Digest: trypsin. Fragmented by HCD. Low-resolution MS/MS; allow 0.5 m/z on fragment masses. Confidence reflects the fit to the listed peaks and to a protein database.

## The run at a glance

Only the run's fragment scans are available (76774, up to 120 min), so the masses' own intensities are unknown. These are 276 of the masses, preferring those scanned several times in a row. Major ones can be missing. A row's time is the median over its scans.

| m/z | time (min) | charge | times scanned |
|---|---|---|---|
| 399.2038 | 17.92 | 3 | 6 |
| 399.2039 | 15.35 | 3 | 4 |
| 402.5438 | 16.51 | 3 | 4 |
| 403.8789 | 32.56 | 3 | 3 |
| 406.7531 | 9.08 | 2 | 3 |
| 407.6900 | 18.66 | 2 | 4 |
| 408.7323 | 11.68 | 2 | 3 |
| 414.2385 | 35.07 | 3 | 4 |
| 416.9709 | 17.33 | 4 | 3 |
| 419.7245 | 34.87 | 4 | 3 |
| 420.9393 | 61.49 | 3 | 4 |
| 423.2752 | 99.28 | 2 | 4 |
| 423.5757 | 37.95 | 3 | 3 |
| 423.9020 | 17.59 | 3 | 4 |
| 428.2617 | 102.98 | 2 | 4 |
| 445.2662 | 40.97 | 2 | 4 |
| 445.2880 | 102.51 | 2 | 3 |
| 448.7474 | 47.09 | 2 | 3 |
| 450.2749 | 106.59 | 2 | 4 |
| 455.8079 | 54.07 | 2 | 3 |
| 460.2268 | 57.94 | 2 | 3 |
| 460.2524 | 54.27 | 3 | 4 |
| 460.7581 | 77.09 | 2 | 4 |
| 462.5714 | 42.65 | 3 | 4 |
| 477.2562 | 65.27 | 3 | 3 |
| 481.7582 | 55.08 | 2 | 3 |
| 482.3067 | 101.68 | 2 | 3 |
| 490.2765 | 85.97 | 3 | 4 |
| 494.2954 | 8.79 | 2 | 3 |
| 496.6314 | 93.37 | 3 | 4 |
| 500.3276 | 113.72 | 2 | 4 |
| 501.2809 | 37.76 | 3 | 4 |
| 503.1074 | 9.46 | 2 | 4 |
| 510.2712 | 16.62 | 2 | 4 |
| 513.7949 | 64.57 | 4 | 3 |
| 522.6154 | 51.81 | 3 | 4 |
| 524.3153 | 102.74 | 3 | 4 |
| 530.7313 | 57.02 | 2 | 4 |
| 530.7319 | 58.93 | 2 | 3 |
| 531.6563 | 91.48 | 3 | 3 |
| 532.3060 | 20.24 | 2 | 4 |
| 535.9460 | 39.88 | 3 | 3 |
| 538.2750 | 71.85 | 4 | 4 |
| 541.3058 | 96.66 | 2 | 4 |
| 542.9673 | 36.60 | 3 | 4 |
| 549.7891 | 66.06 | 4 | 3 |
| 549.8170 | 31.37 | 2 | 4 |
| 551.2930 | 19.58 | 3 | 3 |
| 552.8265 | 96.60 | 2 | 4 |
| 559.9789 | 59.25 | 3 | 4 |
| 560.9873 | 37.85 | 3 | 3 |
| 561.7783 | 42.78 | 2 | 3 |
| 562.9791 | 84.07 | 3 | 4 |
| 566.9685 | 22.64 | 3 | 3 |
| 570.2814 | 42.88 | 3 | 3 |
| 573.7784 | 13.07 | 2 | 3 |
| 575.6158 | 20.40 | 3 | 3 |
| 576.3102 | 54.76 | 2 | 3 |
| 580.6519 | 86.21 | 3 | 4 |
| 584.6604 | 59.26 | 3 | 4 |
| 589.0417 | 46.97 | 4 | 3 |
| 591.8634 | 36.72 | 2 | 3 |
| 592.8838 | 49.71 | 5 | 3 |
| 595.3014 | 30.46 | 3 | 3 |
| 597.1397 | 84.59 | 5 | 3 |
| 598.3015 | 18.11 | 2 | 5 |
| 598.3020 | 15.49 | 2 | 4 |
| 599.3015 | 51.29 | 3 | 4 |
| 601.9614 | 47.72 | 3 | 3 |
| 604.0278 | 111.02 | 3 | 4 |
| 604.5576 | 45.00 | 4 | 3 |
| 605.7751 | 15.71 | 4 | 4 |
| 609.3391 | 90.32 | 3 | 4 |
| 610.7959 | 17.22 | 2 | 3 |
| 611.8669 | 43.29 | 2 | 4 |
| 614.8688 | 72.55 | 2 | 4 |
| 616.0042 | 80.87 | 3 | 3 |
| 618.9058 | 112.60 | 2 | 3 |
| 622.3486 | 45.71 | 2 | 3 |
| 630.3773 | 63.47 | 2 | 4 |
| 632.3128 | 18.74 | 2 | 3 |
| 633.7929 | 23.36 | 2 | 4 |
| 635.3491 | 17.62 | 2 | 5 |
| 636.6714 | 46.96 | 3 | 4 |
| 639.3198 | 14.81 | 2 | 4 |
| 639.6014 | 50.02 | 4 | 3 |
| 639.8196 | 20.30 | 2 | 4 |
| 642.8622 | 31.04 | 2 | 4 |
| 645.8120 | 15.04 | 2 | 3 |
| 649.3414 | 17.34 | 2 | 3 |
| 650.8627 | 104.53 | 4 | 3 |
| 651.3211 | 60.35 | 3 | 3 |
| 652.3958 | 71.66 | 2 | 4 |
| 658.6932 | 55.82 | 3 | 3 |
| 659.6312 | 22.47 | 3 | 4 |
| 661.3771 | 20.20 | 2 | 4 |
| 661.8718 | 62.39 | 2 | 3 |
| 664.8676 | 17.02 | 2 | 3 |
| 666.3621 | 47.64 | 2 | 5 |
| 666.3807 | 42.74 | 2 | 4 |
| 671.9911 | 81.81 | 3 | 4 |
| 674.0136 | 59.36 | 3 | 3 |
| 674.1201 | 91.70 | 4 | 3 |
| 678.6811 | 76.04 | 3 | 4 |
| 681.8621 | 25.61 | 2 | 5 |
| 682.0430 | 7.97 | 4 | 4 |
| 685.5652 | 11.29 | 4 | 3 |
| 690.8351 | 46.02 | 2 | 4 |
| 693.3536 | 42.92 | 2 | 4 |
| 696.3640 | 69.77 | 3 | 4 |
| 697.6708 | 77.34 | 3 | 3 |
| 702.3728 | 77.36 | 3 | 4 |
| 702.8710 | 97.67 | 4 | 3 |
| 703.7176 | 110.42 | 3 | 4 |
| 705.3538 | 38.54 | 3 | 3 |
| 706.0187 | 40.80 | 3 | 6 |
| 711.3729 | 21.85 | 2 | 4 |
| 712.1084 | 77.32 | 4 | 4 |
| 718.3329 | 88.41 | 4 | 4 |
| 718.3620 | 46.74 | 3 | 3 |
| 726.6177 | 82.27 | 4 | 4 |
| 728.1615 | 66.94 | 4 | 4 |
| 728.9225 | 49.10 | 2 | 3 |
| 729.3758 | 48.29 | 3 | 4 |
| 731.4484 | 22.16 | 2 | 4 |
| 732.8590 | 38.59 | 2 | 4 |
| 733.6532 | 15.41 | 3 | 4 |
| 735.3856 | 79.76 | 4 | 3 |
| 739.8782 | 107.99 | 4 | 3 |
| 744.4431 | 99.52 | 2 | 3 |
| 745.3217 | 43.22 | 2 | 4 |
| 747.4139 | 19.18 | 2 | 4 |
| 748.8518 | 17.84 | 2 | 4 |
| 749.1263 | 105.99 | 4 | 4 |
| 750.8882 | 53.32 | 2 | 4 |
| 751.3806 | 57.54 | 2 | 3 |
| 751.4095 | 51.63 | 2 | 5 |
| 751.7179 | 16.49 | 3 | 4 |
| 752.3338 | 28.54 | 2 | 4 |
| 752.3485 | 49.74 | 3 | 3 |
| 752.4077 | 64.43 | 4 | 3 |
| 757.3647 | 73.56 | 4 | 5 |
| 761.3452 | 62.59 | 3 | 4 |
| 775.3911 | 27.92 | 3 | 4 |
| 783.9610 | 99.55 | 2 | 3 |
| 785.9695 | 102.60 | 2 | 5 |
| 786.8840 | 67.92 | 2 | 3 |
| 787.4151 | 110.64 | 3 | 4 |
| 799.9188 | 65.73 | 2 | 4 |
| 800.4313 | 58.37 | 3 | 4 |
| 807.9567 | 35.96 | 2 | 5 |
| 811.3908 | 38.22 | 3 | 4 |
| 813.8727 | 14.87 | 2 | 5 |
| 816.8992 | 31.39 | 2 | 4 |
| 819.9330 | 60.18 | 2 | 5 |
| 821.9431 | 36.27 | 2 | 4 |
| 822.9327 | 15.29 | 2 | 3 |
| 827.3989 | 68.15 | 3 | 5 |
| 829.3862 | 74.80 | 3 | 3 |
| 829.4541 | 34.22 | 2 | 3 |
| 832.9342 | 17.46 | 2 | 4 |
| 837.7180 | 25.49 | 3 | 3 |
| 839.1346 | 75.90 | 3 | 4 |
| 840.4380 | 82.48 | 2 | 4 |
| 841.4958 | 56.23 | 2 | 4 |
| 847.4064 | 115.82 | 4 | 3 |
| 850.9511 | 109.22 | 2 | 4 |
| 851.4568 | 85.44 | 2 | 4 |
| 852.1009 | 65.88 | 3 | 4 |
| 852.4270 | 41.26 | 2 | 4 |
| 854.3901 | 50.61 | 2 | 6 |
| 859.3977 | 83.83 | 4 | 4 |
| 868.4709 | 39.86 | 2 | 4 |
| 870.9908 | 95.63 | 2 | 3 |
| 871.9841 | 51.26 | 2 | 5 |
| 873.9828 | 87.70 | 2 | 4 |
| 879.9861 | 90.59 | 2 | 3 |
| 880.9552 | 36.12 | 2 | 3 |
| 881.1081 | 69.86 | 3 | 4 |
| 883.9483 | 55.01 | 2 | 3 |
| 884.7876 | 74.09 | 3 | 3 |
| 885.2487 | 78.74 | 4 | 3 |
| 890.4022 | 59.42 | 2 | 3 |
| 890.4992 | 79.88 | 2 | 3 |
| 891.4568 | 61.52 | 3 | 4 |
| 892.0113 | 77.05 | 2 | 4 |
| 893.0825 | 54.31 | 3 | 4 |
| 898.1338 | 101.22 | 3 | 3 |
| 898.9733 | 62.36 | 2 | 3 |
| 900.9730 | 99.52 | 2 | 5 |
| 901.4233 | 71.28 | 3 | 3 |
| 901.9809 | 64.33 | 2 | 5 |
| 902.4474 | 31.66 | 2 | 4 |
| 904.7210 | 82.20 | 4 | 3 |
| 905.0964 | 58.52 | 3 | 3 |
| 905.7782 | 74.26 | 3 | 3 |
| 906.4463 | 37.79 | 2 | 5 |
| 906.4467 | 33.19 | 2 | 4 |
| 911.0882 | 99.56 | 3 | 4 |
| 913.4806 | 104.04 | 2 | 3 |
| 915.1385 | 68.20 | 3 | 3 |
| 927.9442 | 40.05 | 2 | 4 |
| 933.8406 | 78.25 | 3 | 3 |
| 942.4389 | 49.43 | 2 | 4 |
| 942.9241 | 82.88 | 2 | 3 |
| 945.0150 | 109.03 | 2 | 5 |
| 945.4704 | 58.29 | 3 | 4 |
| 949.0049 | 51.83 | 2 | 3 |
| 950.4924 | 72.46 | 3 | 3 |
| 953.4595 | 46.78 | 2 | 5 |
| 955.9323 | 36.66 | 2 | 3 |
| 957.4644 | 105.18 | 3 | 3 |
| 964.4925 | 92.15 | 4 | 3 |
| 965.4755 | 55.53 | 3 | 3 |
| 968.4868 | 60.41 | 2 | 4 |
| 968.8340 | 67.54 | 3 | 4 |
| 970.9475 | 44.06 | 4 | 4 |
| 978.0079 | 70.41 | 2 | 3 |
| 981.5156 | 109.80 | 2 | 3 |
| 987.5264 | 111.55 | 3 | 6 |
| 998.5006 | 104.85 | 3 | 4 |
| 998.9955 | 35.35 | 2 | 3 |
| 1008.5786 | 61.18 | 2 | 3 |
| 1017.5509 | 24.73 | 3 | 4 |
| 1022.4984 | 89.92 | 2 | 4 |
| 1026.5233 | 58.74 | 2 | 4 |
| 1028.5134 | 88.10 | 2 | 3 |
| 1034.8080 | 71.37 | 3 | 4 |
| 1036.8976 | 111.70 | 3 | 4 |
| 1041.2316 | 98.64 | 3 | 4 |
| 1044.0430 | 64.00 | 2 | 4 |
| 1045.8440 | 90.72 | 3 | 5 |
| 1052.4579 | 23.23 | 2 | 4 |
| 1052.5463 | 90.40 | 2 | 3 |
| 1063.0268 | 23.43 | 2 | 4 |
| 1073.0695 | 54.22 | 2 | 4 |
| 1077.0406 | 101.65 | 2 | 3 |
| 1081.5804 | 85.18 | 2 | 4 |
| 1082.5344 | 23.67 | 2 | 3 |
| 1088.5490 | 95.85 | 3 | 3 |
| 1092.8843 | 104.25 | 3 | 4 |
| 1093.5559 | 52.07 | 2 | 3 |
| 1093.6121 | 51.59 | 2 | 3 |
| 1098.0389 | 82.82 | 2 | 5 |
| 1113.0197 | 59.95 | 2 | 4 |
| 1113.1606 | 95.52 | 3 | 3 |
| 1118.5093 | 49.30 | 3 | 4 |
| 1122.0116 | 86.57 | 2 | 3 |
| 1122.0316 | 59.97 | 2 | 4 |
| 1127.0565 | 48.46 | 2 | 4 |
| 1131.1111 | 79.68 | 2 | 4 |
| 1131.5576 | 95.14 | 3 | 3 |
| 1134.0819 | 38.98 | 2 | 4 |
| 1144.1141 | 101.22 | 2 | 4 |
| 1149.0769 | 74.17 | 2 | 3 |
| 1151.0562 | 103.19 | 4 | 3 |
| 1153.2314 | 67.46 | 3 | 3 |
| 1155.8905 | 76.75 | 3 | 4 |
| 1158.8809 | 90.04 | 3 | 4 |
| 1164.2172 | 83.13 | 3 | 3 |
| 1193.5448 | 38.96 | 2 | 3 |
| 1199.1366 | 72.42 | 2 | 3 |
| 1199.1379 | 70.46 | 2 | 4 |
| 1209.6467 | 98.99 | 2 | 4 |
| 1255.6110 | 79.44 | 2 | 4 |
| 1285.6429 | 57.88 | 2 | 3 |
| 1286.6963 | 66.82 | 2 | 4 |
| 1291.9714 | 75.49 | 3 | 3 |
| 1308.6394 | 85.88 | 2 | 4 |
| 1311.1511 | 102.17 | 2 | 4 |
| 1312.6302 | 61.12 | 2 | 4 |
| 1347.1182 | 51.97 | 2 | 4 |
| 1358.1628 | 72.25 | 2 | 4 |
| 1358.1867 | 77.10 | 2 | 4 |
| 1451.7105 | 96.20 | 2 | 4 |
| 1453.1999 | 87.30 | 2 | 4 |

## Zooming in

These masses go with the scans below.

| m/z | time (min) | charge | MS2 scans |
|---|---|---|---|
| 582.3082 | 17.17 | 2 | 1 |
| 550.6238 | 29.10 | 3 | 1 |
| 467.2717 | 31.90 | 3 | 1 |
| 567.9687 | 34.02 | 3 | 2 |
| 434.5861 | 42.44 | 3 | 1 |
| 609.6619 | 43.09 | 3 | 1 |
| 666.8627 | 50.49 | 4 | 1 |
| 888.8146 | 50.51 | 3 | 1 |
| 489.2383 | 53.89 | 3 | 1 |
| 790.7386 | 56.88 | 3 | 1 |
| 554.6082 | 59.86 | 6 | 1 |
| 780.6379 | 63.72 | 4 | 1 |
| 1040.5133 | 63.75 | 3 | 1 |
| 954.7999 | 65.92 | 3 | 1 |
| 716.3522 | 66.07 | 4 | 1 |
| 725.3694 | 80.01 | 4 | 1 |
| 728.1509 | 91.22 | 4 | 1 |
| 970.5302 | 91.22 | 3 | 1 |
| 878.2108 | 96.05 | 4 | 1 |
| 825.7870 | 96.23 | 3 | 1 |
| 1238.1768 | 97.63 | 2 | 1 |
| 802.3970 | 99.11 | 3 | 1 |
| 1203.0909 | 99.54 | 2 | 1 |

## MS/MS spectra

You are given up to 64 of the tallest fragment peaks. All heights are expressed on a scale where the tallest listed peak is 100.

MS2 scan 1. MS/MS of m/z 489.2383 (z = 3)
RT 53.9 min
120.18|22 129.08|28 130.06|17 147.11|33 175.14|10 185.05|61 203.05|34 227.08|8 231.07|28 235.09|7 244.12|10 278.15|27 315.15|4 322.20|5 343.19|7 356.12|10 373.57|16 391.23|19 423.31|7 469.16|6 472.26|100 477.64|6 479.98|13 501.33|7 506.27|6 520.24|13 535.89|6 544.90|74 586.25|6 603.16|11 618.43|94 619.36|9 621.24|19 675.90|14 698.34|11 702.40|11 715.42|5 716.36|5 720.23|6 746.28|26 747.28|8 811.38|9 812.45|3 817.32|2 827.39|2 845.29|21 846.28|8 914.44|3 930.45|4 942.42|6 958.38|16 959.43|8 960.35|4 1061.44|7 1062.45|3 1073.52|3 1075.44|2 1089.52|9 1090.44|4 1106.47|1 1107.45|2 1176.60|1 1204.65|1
Proposed sequence: DDFSRVPEELMK - almost certain
Annotation:
120.18,F immonium
129.08,y(1)-H2O
147.11,y(1)
203.05,a(2)
231.07,b(2)
278.15,y(2)
373.57,y(6)++
391.23,y(3)
423.31,y(7)++
501.33,y(8)++
520.24,y(4)
535.89,y(9)-H2O++
544.90,y(9)++
603.16,b(5)-H2O
618.43,y(10)++
621.24,b(5)
675.90,y(11)++
702.40,b(6)-H2O
720.23,b(6)
746.28,y(6)
747.28,y(6) M+1
817.32,b(7)
827.39,y(7)-H2O
845.29,y(7)
846.28,y(7) M+1
1075.44,b(9)

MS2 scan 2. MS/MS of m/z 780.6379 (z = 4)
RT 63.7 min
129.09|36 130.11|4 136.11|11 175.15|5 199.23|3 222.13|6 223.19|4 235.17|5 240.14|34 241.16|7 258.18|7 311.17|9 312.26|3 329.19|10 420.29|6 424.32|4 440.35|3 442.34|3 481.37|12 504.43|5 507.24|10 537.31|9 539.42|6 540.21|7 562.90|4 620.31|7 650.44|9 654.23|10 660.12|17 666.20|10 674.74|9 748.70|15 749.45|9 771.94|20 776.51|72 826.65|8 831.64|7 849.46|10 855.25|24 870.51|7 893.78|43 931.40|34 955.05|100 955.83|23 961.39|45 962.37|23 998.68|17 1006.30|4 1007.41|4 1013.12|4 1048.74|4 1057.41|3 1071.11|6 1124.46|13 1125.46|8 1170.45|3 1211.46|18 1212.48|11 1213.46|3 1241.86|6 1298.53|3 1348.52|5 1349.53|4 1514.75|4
Proposed sequence: EKALDALRQVGLENYAHSYPDELSGGMR - almost certain
Annotation:
136.11,Y immonium
175.15,y(1)
240.14,b(2)-H2O
258.18,b(2)
311.17,b(3)-H2O
329.19,b(3)
420.29,y(4)
442.34,b(4)
481.37,y(9)++
507.24,y(5)
540.21,b(5)-NH3
620.31,y(6)
666.20,y(18)+++ or b(18)+++
674.74,y(12)++
749.45,y(7)
855.25,y(23)+++
893.78,y(24)+++
931.40,y(25)+++
955.05,b(17)++ or y(26)+++
961.39,y(9)
962.37,y(9) M+1
998.68,b(18)++ or y(18)++
1071.11,b(19)-H2O++
1124.46,y(10)
1125.46,y(10) M+1
1211.46,y(11)
1212.48,y(11) M+1
1348.52,y(12)
1349.53,y(12) M+1

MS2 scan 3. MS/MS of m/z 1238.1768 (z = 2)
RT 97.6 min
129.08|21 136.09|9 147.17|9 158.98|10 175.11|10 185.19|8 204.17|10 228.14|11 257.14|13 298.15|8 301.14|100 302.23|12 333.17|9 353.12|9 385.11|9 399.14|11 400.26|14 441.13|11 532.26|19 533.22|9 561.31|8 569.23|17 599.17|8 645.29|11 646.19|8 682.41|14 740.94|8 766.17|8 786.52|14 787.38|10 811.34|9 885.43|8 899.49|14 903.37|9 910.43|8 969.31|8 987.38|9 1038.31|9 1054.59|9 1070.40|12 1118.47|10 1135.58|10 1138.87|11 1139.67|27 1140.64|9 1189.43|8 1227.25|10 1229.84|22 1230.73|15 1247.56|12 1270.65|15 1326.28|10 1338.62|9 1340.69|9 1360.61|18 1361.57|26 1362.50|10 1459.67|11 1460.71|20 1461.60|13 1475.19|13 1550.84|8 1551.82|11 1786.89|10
Proposed sequence: AIQQQIENPLAQ(deam)QILSGELVPGK - highly likely; or AIQQQIENPLAQQ(deam)ILSGELVPGK - less likely
Same sequence; the site is what is uncertain.
Annotation for the first candidate:
129.08,y(1)-H2O
147.17,y(1)
185.19,b(2)
204.17,y(2)
301.14,y(3)
400.26,y(4)
441.13,b(4)
569.23,b(5)
682.41,b(6)
786.52,y(8)
811.34,b(7)
899.49,y(9)
1118.47,b(10)-NH3
1135.58,b(10)
1140.64,y(11)
1340.69,y(13)
1550.84,y(15)

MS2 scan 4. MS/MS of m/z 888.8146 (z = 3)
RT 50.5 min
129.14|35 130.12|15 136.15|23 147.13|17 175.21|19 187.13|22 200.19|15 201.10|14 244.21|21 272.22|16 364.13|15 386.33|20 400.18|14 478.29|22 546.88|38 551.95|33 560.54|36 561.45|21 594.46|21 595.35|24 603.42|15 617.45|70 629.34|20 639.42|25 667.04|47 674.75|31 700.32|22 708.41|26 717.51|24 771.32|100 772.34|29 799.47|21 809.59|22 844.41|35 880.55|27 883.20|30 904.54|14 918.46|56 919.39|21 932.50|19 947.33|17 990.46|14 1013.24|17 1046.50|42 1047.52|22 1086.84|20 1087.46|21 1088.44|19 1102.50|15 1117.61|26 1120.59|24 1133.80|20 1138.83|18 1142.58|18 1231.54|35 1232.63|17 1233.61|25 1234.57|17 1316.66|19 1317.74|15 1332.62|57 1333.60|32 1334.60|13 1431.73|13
Proposed sequence: LLHQHGISSFLVTNAQFPEEIRK - almost certain
Annotation:
129.14,y(1)-H2O
147.13,y(1)
364.13,b(3)
386.33,y(6)++
400.18,b(7)++
560.54,b(10)++
617.45,b(11)++
629.34,b(5)
667.04,y(11)++ or b(12)++
717.51,b(13)++
771.32,y(6)
772.34,y(6) M+1
799.47,b(7)
918.46,y(7)
919.39,y(7) M+1
947.33,b(17)++
990.46,y(17)++
1046.50,y(8)
1047.52,y(8) M+1
1087.46,y(19)++
1102.50,b(10)-H2O
1117.61,y(9)
1120.59,b(10)
1231.54,y(10)
1232.63,y(10) M+1
1233.61,b(11)
1234.57,b(11) M+1
1332.62,y(11) or b(12)
1431.73,y(12)

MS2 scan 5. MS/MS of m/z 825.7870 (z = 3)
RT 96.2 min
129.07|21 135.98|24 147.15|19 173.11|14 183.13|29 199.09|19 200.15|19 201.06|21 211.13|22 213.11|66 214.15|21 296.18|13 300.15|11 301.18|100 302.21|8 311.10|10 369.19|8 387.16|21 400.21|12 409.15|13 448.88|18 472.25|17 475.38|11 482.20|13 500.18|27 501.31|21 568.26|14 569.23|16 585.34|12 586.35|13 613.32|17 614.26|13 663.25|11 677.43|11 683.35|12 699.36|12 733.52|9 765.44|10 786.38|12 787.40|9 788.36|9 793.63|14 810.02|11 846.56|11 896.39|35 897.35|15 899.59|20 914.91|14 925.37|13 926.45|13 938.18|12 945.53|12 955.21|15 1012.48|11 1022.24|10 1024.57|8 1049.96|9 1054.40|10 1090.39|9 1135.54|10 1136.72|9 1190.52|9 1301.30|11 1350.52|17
Proposed sequence: AIQQQIEN(deam)PLAQQILSGELVPGK - less likely; or AIQQQIENPLAQ(deam)QILSGELVPGK - less likely; or AIQQQIENPLAQQ(deam)ILSGELVPGK - less likely; or AIQQ(deam)QIENPLAQQILSGELVPGK - less likely
Same sequence; the site is what is uncertain.
Annotation for the first candidate:
129.07,y(1)-H2O
147.15,y(1)
296.18,b(3)-NH3
301.18,y(3)
400.21,y(4)
569.23,b(5)
699.36,y(7)
786.38,y(8)
899.59,y(9)
926.45,b(8)
1012.48,y(10)

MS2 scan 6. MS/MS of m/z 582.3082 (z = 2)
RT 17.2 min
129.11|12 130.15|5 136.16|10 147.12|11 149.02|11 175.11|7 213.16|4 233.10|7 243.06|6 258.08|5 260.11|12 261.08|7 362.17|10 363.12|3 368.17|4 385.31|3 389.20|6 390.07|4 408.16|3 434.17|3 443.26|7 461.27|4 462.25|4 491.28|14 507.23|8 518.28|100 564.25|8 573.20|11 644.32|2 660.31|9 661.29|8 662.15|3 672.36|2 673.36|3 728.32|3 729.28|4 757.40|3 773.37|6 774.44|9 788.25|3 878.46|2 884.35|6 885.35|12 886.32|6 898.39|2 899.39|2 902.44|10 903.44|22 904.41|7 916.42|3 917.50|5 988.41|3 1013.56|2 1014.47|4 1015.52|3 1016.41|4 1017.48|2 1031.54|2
Proposed sequence: YPEKQQDKK - highly likely
Annotation:
129.11,y(1)-H2O
147.12,y(1)
233.10,a(2)
243.06,b(2)-H2O
260.11,y(4)++ or b(4)++
261.08,b(2)
362.17,a(3)
518.28,y(4)
573.20,prec-H2O++
774.44,y(6)
903.44,y(7)
904.41,y(7) M+1
1017.48,b(8)

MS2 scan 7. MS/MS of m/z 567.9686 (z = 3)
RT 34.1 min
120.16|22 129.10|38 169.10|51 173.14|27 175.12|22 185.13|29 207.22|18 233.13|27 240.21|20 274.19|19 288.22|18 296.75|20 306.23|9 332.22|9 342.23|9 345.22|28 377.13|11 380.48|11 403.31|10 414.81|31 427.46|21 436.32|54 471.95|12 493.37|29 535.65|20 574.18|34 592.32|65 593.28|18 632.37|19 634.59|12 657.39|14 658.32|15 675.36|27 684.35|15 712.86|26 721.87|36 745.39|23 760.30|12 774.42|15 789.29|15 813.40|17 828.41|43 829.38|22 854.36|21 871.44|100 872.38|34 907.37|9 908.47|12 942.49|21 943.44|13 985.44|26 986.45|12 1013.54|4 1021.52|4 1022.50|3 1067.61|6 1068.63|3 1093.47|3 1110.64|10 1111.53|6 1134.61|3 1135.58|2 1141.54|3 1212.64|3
Proposed sequence: FSAASQPAAPVTK(carb)EVR - highly likely
Annotation:
175.12,y(1)
274.19,y(2)
296.75,b(6)++
306.23,b(3)
377.13,b(4)
403.31,y(3)
436.32,y(7)++
471.95,y(8)++
574.18,y(4)
592.32,b(6)
593.28,b(6) M+1
657.39,y(5)-H2O
658.32,y(5)-NH3
675.36,y(5)
760.30,b(8)
774.42,y(6)
813.40,b(9)-H2O
871.44,y(7)
872.38,y(7) M+1
942.49,y(8)
943.44,y(8) M+1
1013.54,y(9)
1110.64,y(10)

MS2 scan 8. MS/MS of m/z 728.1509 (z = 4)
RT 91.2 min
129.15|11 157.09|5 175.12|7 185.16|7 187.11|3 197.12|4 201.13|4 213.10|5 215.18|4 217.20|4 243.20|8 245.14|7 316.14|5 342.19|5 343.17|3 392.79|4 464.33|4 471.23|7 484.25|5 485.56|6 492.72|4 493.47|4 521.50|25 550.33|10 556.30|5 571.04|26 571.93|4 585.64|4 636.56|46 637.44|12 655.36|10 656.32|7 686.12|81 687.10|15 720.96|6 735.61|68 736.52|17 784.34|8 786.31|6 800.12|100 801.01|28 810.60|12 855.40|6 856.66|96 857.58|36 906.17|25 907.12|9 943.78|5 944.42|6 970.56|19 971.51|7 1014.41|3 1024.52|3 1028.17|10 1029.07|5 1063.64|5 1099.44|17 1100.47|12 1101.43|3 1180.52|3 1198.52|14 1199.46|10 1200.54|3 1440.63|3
Proposed sequence: ALKDAGVEADEVLEVVMVGGSTRVPLVR - almost certain
Annotation:
175.12,y(1)
185.16,b(2)
392.79,b(8)++
464.33,y(8)++
471.23,a(5)
484.25,y(4)
492.72,y(9)++
521.50,y(10)++
550.33,b(11)++
556.30,b(6)
571.04,y(11)++
636.56,y(12)++
655.36,b(7)
686.12,y(13)++ or y(19)+++
720.96,b(14)++
735.61,y(14)++
784.34,b(8)
800.12,y(15)++
855.40,b(9)
856.66,y(16)++
906.17,y(17)++
970.56,y(18)++ or b(10)
1024.52,y(10)-NH3
1028.17,y(19)++
1063.64,y(20)++
1099.44,b(11)
1100.47,b(11) M+1
1180.52,b(12)-H2O
1198.52,b(12)
1199.46,b(12) M+1
1440.63,b(14)

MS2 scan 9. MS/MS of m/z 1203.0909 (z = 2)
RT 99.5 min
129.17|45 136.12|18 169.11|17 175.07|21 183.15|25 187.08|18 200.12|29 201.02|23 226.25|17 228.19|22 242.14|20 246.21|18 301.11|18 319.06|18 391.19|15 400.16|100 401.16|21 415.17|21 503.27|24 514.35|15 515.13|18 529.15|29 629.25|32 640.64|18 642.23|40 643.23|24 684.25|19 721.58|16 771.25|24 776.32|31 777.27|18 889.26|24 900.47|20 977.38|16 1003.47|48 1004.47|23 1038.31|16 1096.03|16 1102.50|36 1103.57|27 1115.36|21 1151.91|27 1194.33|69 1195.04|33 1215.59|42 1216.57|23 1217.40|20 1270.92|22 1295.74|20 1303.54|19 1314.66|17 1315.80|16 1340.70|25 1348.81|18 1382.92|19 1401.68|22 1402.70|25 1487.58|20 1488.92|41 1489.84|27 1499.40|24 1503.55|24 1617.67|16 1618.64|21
Proposed sequence: QVGFNLEESGELVNLFNDPQR - almost certain
Annotation:
175.07,y(1)
200.12,a(2)
228.19,b(2)
400.16,y(3)
401.16,y(3) M+1
415.17,b(4)-NH3
515.13,y(4)
529.15,b(5)-NH3
629.25,y(5)
642.23,b(6)-NH3
771.25,b(7)-NH3
776.32,y(6)
777.27,y(6) M+1
889.26,y(7) or a(8)
900.47,b(8)-NH3
1003.47,y(8)
1102.50,y(9)
1103.57,y(9) M+1
1194.33,prec-H2O++
1195.04,prec-NH3++
1215.59,y(10)
1216.57,y(10) M+1
1303.54,b(12)
1401.68,y(12)
1402.70,b(13)
1488.92,y(13)
1489.84,y(13) M+1
1617.67,y(14)

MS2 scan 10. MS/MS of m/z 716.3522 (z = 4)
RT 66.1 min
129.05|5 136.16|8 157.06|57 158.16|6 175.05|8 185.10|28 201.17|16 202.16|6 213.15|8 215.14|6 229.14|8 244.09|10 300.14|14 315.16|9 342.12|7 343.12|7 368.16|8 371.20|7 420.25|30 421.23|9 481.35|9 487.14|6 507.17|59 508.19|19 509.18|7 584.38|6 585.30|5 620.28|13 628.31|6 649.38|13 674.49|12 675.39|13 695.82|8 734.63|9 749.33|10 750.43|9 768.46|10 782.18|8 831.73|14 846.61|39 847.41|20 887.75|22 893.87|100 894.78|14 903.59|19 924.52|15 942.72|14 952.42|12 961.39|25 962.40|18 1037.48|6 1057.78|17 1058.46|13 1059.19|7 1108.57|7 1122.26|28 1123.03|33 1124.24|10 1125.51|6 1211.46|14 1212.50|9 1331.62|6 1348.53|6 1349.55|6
Against scan 2, the neutral mass is about 257.14 Da lighter. Recurring here: scan 2's y(5), y(6), y(7), y(9), y(9)++, y(11), y(12) and y(24)+++. Shifted by that mass: that scan's b(4) to 185.10 (b(2) here).
Proposed sequence: ALDALRQVGLENYAHSYPDELSGGMR - almost certain
Annotation:
136.16,Y immonium
157.06,a(2) or y(1)-H2O
175.05,y(1)
185.10,b(2)
300.14,b(3)
371.20,b(4)
420.25,y(4)
421.23,y(4) M+1
481.35,y(9)++
507.17,y(5)
508.19,y(5) M+1
620.28,y(6)
749.33,y(7)
768.46,b(7)
831.73,y(22)+++
893.87,y(24)+++
924.52,b(9)
961.39,y(9)
962.40,y(9) M+1
1037.48,b(10)
1057.78,b(19)++
1122.26,b(20)++
1211.46,y(11)
1212.50,y(11) M+1
1348.53,y(12)
1349.55,y(12) M+1

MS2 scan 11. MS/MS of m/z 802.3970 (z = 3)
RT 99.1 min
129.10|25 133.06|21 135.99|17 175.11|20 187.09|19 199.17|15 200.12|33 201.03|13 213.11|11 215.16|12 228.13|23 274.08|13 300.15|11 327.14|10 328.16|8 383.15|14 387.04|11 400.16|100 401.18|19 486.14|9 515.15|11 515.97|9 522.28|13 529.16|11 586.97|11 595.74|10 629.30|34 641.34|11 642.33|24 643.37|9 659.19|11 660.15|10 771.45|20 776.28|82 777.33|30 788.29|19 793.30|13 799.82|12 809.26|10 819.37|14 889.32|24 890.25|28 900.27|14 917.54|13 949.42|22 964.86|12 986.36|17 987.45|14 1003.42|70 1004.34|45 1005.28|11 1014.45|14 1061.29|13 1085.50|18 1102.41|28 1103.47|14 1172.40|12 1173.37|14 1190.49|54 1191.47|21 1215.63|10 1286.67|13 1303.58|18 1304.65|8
Same neutral mass as scan 9, at another charge and at about the same time. Shared peaks include scan 9's y(1), y(3), y(4), y(5), y(6), y(8), y(9) and y(10).
Proposed sequence: QVGFNLEESGELVNLFNDPQR - almost certain
Annotation:
175.11,y(1)
200.12,a(2)
228.13,b(2)
383.15,y(3)-NH3
400.16,y(3)
401.18,y(3) M+1
515.15,y(4)
522.28,b(10)-H2O++
529.16,b(5)-NH3
595.74,b(11)++
629.30,y(5)
641.34,b(6)-H2O
659.19,b(6)
776.28,y(6)
777.33,y(6) M+1
788.29,b(7)
809.26,y(14)++
889.32,y(7)
986.36,b(9)-H2O or y(8)-NH3
1003.42,y(8)
1061.29,y(18)++ or b(10)
1085.50,y(9)-NH3
1102.41,y(9)
1103.47,y(9) M+1
1190.49,b(11)
1191.47,b(11) M+1
1215.63,y(10)
1303.58,b(12)
1304.65,b(12) M+1

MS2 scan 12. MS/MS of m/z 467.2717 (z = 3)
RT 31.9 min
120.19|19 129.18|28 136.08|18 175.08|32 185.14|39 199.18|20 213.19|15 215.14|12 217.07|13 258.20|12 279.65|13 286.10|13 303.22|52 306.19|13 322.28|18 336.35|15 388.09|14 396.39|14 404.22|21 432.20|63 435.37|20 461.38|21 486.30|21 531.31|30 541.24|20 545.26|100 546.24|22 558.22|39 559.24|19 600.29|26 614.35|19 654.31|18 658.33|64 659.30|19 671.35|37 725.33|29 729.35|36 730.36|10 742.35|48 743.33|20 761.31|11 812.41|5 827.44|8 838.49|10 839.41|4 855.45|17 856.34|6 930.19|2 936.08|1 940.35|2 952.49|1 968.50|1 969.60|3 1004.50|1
Proposed sequence: unassigned

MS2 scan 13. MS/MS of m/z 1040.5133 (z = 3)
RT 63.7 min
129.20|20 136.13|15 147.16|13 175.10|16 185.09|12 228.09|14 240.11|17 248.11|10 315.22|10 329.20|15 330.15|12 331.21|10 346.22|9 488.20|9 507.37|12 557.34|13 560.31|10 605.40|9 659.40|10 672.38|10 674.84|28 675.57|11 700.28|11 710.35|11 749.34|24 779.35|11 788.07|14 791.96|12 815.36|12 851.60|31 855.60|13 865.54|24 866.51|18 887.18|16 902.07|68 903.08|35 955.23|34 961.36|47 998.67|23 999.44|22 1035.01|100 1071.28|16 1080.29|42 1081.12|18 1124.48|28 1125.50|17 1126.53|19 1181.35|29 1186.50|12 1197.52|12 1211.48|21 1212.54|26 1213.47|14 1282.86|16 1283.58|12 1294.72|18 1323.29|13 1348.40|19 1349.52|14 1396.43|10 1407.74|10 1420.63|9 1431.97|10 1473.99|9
The same neutral mass as scan 2, in a different charge state and at about the same time. Shared peaks include that scan's b(3), y(1), y(7), y(9), y(10), y(11), y(12) and y(12)++.
Proposed sequence: EKALDALRQVGLENYAHSYPDELSGGMR - almost certain
Annotation:
136.13,Y immonium
175.10,y(1)
240.11,b(2)-H2O
329.20,b(3)
557.34,b(5)
674.84,y(12)++
710.35,y(13)++
749.34,y(7)
791.96,y(14)++
955.23,b(17)++
961.36,y(9)
998.67,b(18)++ or y(18)++
1080.29,b(19)++
1124.48,y(10)
1125.50,y(10) M+1
1186.50,b(21)++
1211.48,y(11)
1294.72,b(12)
1348.40,y(12)
1349.52,y(12) M+1
1396.43,y(25)++
1407.74,b(26)++
1431.97,y(26)++

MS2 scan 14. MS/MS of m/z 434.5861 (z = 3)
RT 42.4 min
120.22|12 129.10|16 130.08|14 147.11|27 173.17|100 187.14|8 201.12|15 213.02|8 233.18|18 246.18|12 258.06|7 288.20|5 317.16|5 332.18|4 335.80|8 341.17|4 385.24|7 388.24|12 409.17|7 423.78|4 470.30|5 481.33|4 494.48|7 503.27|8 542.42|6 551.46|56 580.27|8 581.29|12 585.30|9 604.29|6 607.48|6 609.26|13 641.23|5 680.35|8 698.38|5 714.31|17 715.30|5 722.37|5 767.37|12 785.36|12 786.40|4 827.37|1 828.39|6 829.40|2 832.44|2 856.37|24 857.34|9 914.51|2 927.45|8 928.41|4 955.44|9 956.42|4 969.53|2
Proposed sequence: SIIRDLTDAAVK - almost certain
Annotation:
129.10,y(1)-H2O
147.11,y(1)
173.17,a(2)
201.12,b(2)
246.18,y(2)
317.16,y(3)
388.24,y(4)
470.30,b(4)
503.27,y(5)
542.42,y(10)-H2O++
551.46,y(10)++
585.30,b(5)
604.29,y(6)
680.35,b(6)-H2O
698.38,b(6)
832.44,y(8)
914.51,b(8)

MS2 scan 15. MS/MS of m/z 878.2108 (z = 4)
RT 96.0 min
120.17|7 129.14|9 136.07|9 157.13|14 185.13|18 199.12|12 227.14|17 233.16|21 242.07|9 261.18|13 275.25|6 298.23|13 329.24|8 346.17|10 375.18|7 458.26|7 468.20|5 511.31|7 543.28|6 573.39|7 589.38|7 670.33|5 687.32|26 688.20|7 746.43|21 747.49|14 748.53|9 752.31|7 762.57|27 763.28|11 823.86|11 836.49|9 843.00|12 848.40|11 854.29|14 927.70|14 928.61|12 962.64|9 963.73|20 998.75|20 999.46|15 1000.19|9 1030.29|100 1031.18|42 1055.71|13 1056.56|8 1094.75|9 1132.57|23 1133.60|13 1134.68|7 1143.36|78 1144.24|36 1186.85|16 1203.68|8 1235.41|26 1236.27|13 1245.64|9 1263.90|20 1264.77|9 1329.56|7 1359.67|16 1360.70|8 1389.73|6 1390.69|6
Proposed sequence: FLNTLYTMGPSPEPNMTILWSEKLPLNFKK - almost certain
Annotation:
129.14,y(1)-H2O
136.07,Y immonium
233.16,a(2)
261.18,b(2)
275.25,y(2)
375.18,b(3)
458.26,b(4)-H2O
589.38,b(5)
687.32,y(17)+++
746.43,y(6)
752.31,b(6)
762.57,y(19)+++
836.49,b(7)-NH3
843.00,y(22)+++
1030.29,y(17)++
1094.75,y(18)++
1143.36,y(19)++
1186.85,y(20)++
1203.68,y(10)
1235.41,y(21)++
1263.90,y(22)++
1329.56,y(23)++
1389.73,y(11)
1390.69,y(11) M+1

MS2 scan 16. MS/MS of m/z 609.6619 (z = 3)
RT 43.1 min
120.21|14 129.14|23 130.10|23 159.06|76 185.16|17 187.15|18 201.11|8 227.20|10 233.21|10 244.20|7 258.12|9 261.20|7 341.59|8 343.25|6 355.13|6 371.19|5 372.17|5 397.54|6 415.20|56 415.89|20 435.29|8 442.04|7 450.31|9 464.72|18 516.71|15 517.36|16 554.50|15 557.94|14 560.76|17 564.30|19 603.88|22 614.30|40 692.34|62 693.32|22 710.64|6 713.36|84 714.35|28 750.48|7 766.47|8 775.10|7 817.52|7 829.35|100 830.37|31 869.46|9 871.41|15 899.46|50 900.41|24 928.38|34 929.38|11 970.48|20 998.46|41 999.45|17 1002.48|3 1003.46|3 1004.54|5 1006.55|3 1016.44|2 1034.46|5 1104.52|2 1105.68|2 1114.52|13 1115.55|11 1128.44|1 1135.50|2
Proposed sequence: SRVEAAVWVHQERIF - almost certain
Annotation:
159.06,W immonium
244.20,b(2)
261.20,y(2)-H2O
343.25,b(3)
372.17,y(8)+++
415.20,y(6)++
435.29,y(3)
450.31,b(8)++
464.72,y(7)++
557.94,y(8)++
564.30,y(4)
603.88,prec-H2O+++
614.30,b(6)
692.34,y(5)
693.32,y(5) M+1
713.36,b(7)
714.35,b(7) M+1
775.10,b(13)++
829.35,y(6)
830.37,y(6) M+1
899.46,b(8)
900.41,b(8) M+1
928.38,y(7)
929.38,y(7) M+1
998.46,b(9)
999.45,b(9) M+1
1114.52,y(8)
1115.55,y(8) M+1
1135.50,b(10)

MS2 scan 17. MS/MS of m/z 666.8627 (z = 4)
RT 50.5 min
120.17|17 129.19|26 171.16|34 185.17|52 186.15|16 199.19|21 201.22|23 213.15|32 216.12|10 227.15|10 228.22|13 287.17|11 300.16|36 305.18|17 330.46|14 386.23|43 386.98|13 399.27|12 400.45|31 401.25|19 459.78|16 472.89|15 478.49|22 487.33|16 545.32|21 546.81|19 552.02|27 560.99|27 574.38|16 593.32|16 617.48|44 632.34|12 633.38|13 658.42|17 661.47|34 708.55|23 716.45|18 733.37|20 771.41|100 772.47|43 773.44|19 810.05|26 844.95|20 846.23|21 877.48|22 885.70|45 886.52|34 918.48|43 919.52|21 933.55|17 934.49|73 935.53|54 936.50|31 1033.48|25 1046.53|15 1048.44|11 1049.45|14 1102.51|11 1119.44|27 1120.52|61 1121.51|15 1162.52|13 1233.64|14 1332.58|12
Same neutral mass as scan 4, at another charge and at about the same time. Recurring here: that scan's b(10), b(10)++, b(11), b(11)++, y(6), y(6)++, y(7) and y(8).
Proposed sequence: LLHQHGISSFLVTNAQFPEEIRK - almost certain
Annotation:
120.17,F immonium
199.19,a(2)
227.15,b(2)
386.23,y(6)++
399.27,y(3)-NH3
400.45,b(7)++
459.78,y(7)++
487.33,b(9)++
545.32,y(4)
560.99,b(10)++
617.48,b(11)++
708.55,b(13)-H2O++
716.45,y(12)++
771.41,y(6)
772.47,y(6) M+1
810.05,b(15)++
918.48,y(7)
919.52,y(7) M+1
933.55,y(16)++
1046.53,y(8)
1102.51,b(10)-H2O
1120.52,b(10)
1121.51,b(10) M+1
1233.64,b(11)
1332.58,y(11) or b(12)

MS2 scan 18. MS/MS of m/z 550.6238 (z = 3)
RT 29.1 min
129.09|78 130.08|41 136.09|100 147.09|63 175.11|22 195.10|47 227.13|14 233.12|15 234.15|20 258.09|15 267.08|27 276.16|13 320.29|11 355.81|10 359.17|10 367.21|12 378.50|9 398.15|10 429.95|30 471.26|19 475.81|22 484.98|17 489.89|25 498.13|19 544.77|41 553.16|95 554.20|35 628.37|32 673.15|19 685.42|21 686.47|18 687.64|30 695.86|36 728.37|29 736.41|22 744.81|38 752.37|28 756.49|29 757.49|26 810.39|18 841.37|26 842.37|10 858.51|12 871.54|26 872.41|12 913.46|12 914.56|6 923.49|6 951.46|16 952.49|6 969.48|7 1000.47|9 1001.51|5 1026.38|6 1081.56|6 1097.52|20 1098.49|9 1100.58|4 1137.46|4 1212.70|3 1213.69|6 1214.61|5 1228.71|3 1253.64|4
Proposed sequence: HGTAADPEDAVRVALK - almost certain
Annotation:
129.09,y(1)-H2O
147.09,y(1)
195.10,b(2)
367.21,b(4)
544.77,prec-H2O+++
553.16,b(6)
554.20,b(6) M+1
685.42,y(6)
695.86,b(14)++
728.37,y(14)++
752.37,b(15)++
756.49,y(7)
871.54,y(8)
872.41,y(8) M+1
1000.47,y(9)
1001.51,y(9) M+1
1097.52,y(10)
1098.49,y(10) M+1
1212.70,y(11)

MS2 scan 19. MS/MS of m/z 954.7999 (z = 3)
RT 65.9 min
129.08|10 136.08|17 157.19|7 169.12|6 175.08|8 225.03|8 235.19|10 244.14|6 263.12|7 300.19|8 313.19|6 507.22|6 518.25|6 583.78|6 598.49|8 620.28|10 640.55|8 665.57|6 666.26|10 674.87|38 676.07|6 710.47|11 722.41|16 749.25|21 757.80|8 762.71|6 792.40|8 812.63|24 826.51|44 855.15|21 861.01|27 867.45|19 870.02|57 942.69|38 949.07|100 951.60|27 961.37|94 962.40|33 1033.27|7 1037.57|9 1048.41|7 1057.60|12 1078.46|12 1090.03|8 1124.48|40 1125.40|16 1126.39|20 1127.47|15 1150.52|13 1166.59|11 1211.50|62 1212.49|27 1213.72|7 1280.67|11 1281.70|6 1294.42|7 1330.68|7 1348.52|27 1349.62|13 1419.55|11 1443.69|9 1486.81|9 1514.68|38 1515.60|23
Same neutral mass as scan 10, at another charge and at about the same time. The peaks in common include that scan's b(19)++, y(1), y(5), y(6), y(7), y(9), y(11) and y(12).
Proposed sequence: ALDALRQVGLENYAHSYPDELSGGMR - almost certain
Annotation:
136.08,Y immonium
175.08,y(1)
300.19,b(3)
507.22,y(5)
583.78,b(11)++
620.28,y(6)
674.87,y(12)++
710.47,y(13)++
722.41,b(13)++
749.25,y(7)
757.80,b(14)++
826.51,b(15)++
855.15,y(23)+++
861.01,b(16)-H2O++
867.45,b(8)
870.02,b(16)++
942.69,b(17)-H2O++
949.07,prec-H2O+++
951.60,b(17)++
961.37,y(9)
962.40,y(9) M+1
1037.57,b(10)
1057.60,b(19)++
1124.48,y(10)
1125.40,y(10) M+1
1166.59,b(11)
1211.50,y(11)
1212.49,y(11) M+1
1280.67,b(12)
1281.70,b(12) M+1
1348.52,y(12)
1349.62,y(12) M+1
1419.55,y(13)
1443.69,b(13)
1514.68,b(14)
1515.60,b(14) M+1

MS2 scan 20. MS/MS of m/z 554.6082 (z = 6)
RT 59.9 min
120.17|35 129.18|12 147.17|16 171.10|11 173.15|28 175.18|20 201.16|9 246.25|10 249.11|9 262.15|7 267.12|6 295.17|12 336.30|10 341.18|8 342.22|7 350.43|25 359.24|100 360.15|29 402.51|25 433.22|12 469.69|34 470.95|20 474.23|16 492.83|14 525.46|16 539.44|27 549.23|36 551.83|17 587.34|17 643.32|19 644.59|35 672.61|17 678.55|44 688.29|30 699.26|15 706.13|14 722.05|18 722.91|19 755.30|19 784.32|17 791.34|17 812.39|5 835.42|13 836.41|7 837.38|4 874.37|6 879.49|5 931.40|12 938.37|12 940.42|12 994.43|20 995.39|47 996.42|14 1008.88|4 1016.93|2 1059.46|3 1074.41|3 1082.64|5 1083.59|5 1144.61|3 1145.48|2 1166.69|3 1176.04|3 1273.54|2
Proposed sequence: RFEEHLQHEAEERLQTMVSHFTIDPSR - almost certain
Annotation:
120.17,F immonium
129.18,a(1)
175.18,y(1)
262.15,y(2)
341.18,y(3)-H2O or b(5)-H2O++
350.43,b(5)++
359.24,y(3)
360.15,y(3) M+1
433.22,b(3)
470.95,b(7)++
474.23,y(4)
539.44,b(8)++
551.83,prec-H2O^6
587.34,y(5)
688.29,y(6)
699.26,b(5)
812.39,b(6)
835.42,y(7)
836.41,y(7) M+1
940.42,b(7)
1176.04,b(19)++

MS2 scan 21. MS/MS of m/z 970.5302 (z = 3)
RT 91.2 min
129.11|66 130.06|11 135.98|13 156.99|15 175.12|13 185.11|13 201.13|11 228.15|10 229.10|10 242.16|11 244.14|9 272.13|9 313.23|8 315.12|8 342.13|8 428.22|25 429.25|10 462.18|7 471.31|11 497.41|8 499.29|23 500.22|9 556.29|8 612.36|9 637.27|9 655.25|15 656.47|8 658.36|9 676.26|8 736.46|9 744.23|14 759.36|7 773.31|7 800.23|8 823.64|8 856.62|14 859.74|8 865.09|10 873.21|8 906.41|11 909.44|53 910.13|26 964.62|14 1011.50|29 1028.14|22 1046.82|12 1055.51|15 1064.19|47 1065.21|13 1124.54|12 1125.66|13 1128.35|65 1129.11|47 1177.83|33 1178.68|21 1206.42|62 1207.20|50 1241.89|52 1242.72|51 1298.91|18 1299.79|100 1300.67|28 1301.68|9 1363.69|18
Same neutral mass as scan 8, at another charge and at about the same time. Shared peaks include scan 8's b(2), b(6), b(7), y(1), y(15)++, y(16)++, y(17)++ and y(19)++.
Proposed sequence: ALKDAGVEADEVLEVVMVGGSTRVPLVR - highly likely
Annotation:
175.12,y(1)
185.11,b(2)
313.23,b(3)
428.22,b(4)
471.31,a(5)
499.29,b(5)
500.22,b(5) M+1
556.29,b(6)
637.27,b(7)-H2O
655.25,b(7)
800.23,y(15)++
856.62,y(16)++
906.41,y(17)++
909.44,y(26)+++
964.62,prec-H2O+++
1028.14,y(19)++
1128.35,y(21)++
1177.83,y(22)++
1206.42,y(23)++
1241.89,y(24)++
1363.69,y(26)++

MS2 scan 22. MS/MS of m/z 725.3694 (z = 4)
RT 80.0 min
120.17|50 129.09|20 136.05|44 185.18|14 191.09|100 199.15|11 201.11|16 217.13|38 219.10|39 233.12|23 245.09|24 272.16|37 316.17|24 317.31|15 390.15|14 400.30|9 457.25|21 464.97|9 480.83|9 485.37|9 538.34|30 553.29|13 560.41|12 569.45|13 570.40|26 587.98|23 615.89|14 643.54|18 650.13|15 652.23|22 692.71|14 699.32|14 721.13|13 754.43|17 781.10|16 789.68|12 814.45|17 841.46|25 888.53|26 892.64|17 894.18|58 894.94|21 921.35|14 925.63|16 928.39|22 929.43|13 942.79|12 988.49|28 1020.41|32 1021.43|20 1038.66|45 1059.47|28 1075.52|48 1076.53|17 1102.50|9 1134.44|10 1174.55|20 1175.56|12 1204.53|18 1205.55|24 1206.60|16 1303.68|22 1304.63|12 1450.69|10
Proposed sequence: AFGTGIRN(deam)GLAFNQFEVFNDELGKPR - highly likely
Annotation:
120.17,F immonium
191.09,a(2)
201.11,b(2)-H2O
219.10,b(2)
272.16,y(2)
400.30,y(3)
457.25,y(4)
464.97,y(8)++
538.34,y(9)++
553.29,y(5)-NH3
570.40,y(5)
587.98,y(10)++
699.32,y(6)
721.13,prec-H2O++++
814.45,y(7)
841.46,y(22)+++
894.18,y(24)+++
928.39,y(8)
929.43,y(8) M+1
988.49,b(10)
1059.47,b(11)
1075.52,y(9)
1076.53,y(9) M+1
1174.55,y(10)
1175.56,y(10) M+1
1303.68,y(11)
1304.63,y(11) M+1
1450.69,y(12)

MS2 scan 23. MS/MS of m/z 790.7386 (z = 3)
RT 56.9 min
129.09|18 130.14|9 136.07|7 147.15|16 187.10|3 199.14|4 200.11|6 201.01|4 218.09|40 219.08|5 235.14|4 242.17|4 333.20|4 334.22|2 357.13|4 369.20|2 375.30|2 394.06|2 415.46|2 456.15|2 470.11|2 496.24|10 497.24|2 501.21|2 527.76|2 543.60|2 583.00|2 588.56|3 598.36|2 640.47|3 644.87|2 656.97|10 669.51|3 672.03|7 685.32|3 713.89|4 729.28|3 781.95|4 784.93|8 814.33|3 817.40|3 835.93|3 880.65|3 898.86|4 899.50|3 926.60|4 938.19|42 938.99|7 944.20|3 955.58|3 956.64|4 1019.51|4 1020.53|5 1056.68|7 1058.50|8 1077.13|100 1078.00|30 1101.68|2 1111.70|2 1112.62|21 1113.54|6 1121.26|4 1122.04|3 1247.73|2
Proposed sequence: IQDLTERSDVLRGYLDYDAK - almost certain
Annotation:
129.09,y(1)-H2O
136.07,Y immonium
147.15,y(1)
200.11,y(2)-H2O
218.09,y(2)
242.17,b(2)
333.20,y(3)
357.13,b(3)
496.24,y(4)
497.24,y(4) M+1
656.97,y(11)++
713.89,b(12)++
835.93,y(14)++
880.65,b(15)++
938.19,b(16)++
1019.51,b(17)++
1058.50,b(9)
1077.13,b(18)++
1112.62,b(19)++

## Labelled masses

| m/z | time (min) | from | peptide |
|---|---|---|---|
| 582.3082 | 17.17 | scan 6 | YPEKQQDKK |
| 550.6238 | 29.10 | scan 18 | HGTAADPEDAVRVALK |
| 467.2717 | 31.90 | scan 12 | unlabelled |
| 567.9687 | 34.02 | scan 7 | FSAASQPAAPVTK(carb)EVR |
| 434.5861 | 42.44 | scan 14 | SIIRDLTDAAVK |
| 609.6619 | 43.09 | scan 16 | SRVEAAVWVHQERIF |
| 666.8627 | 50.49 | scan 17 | LLHQHGISSFLVTNAQFPEEIRK |
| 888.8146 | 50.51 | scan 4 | LLHQHGISSFLVTNAQFPEEIRK |
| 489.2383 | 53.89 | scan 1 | DDFSRVPEELMK |
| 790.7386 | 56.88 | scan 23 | IQDLTERSDVLRGYLDYDAK |
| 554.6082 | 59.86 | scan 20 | RFEEHLQHEAEERLQTMVSHFTIDPSR |
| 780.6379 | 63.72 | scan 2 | EKALDALRQVGLENYAHSYPDELSGGMR |
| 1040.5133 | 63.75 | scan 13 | EKALDALRQVGLENYAHSYPDELSGGMR |
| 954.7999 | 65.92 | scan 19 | ALDALRQVGLENYAHSYPDELSGGMR |
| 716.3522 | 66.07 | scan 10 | ALDALRQVGLENYAHSYPDELSGGMR |
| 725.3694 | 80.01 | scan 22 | AFGTGIRN(deam)GLAFNQFEVFNDELGKPR |
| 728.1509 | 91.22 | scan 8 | ALKDAGVEADEVLEVVMVGGSTRVPLVR |
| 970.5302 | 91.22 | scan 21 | ALKDAGVEADEVLEVVMVGGSTRVPLVR |
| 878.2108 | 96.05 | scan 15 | FLNTLYTMGPSPEPNMTILWSEKLPLNFKK |
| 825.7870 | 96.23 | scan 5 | AIQQQIEN(deam)PLAQQILSGELVPGK (only a guess) |
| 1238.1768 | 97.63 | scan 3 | AIQQQIENPLAQ(deam)QILSGELVPGK (site uncertain) |
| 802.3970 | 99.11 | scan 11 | QVGFNLEESGELVNLFNDPQR |
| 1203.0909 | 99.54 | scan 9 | QVGFNLEESGELVNLFNDPQR |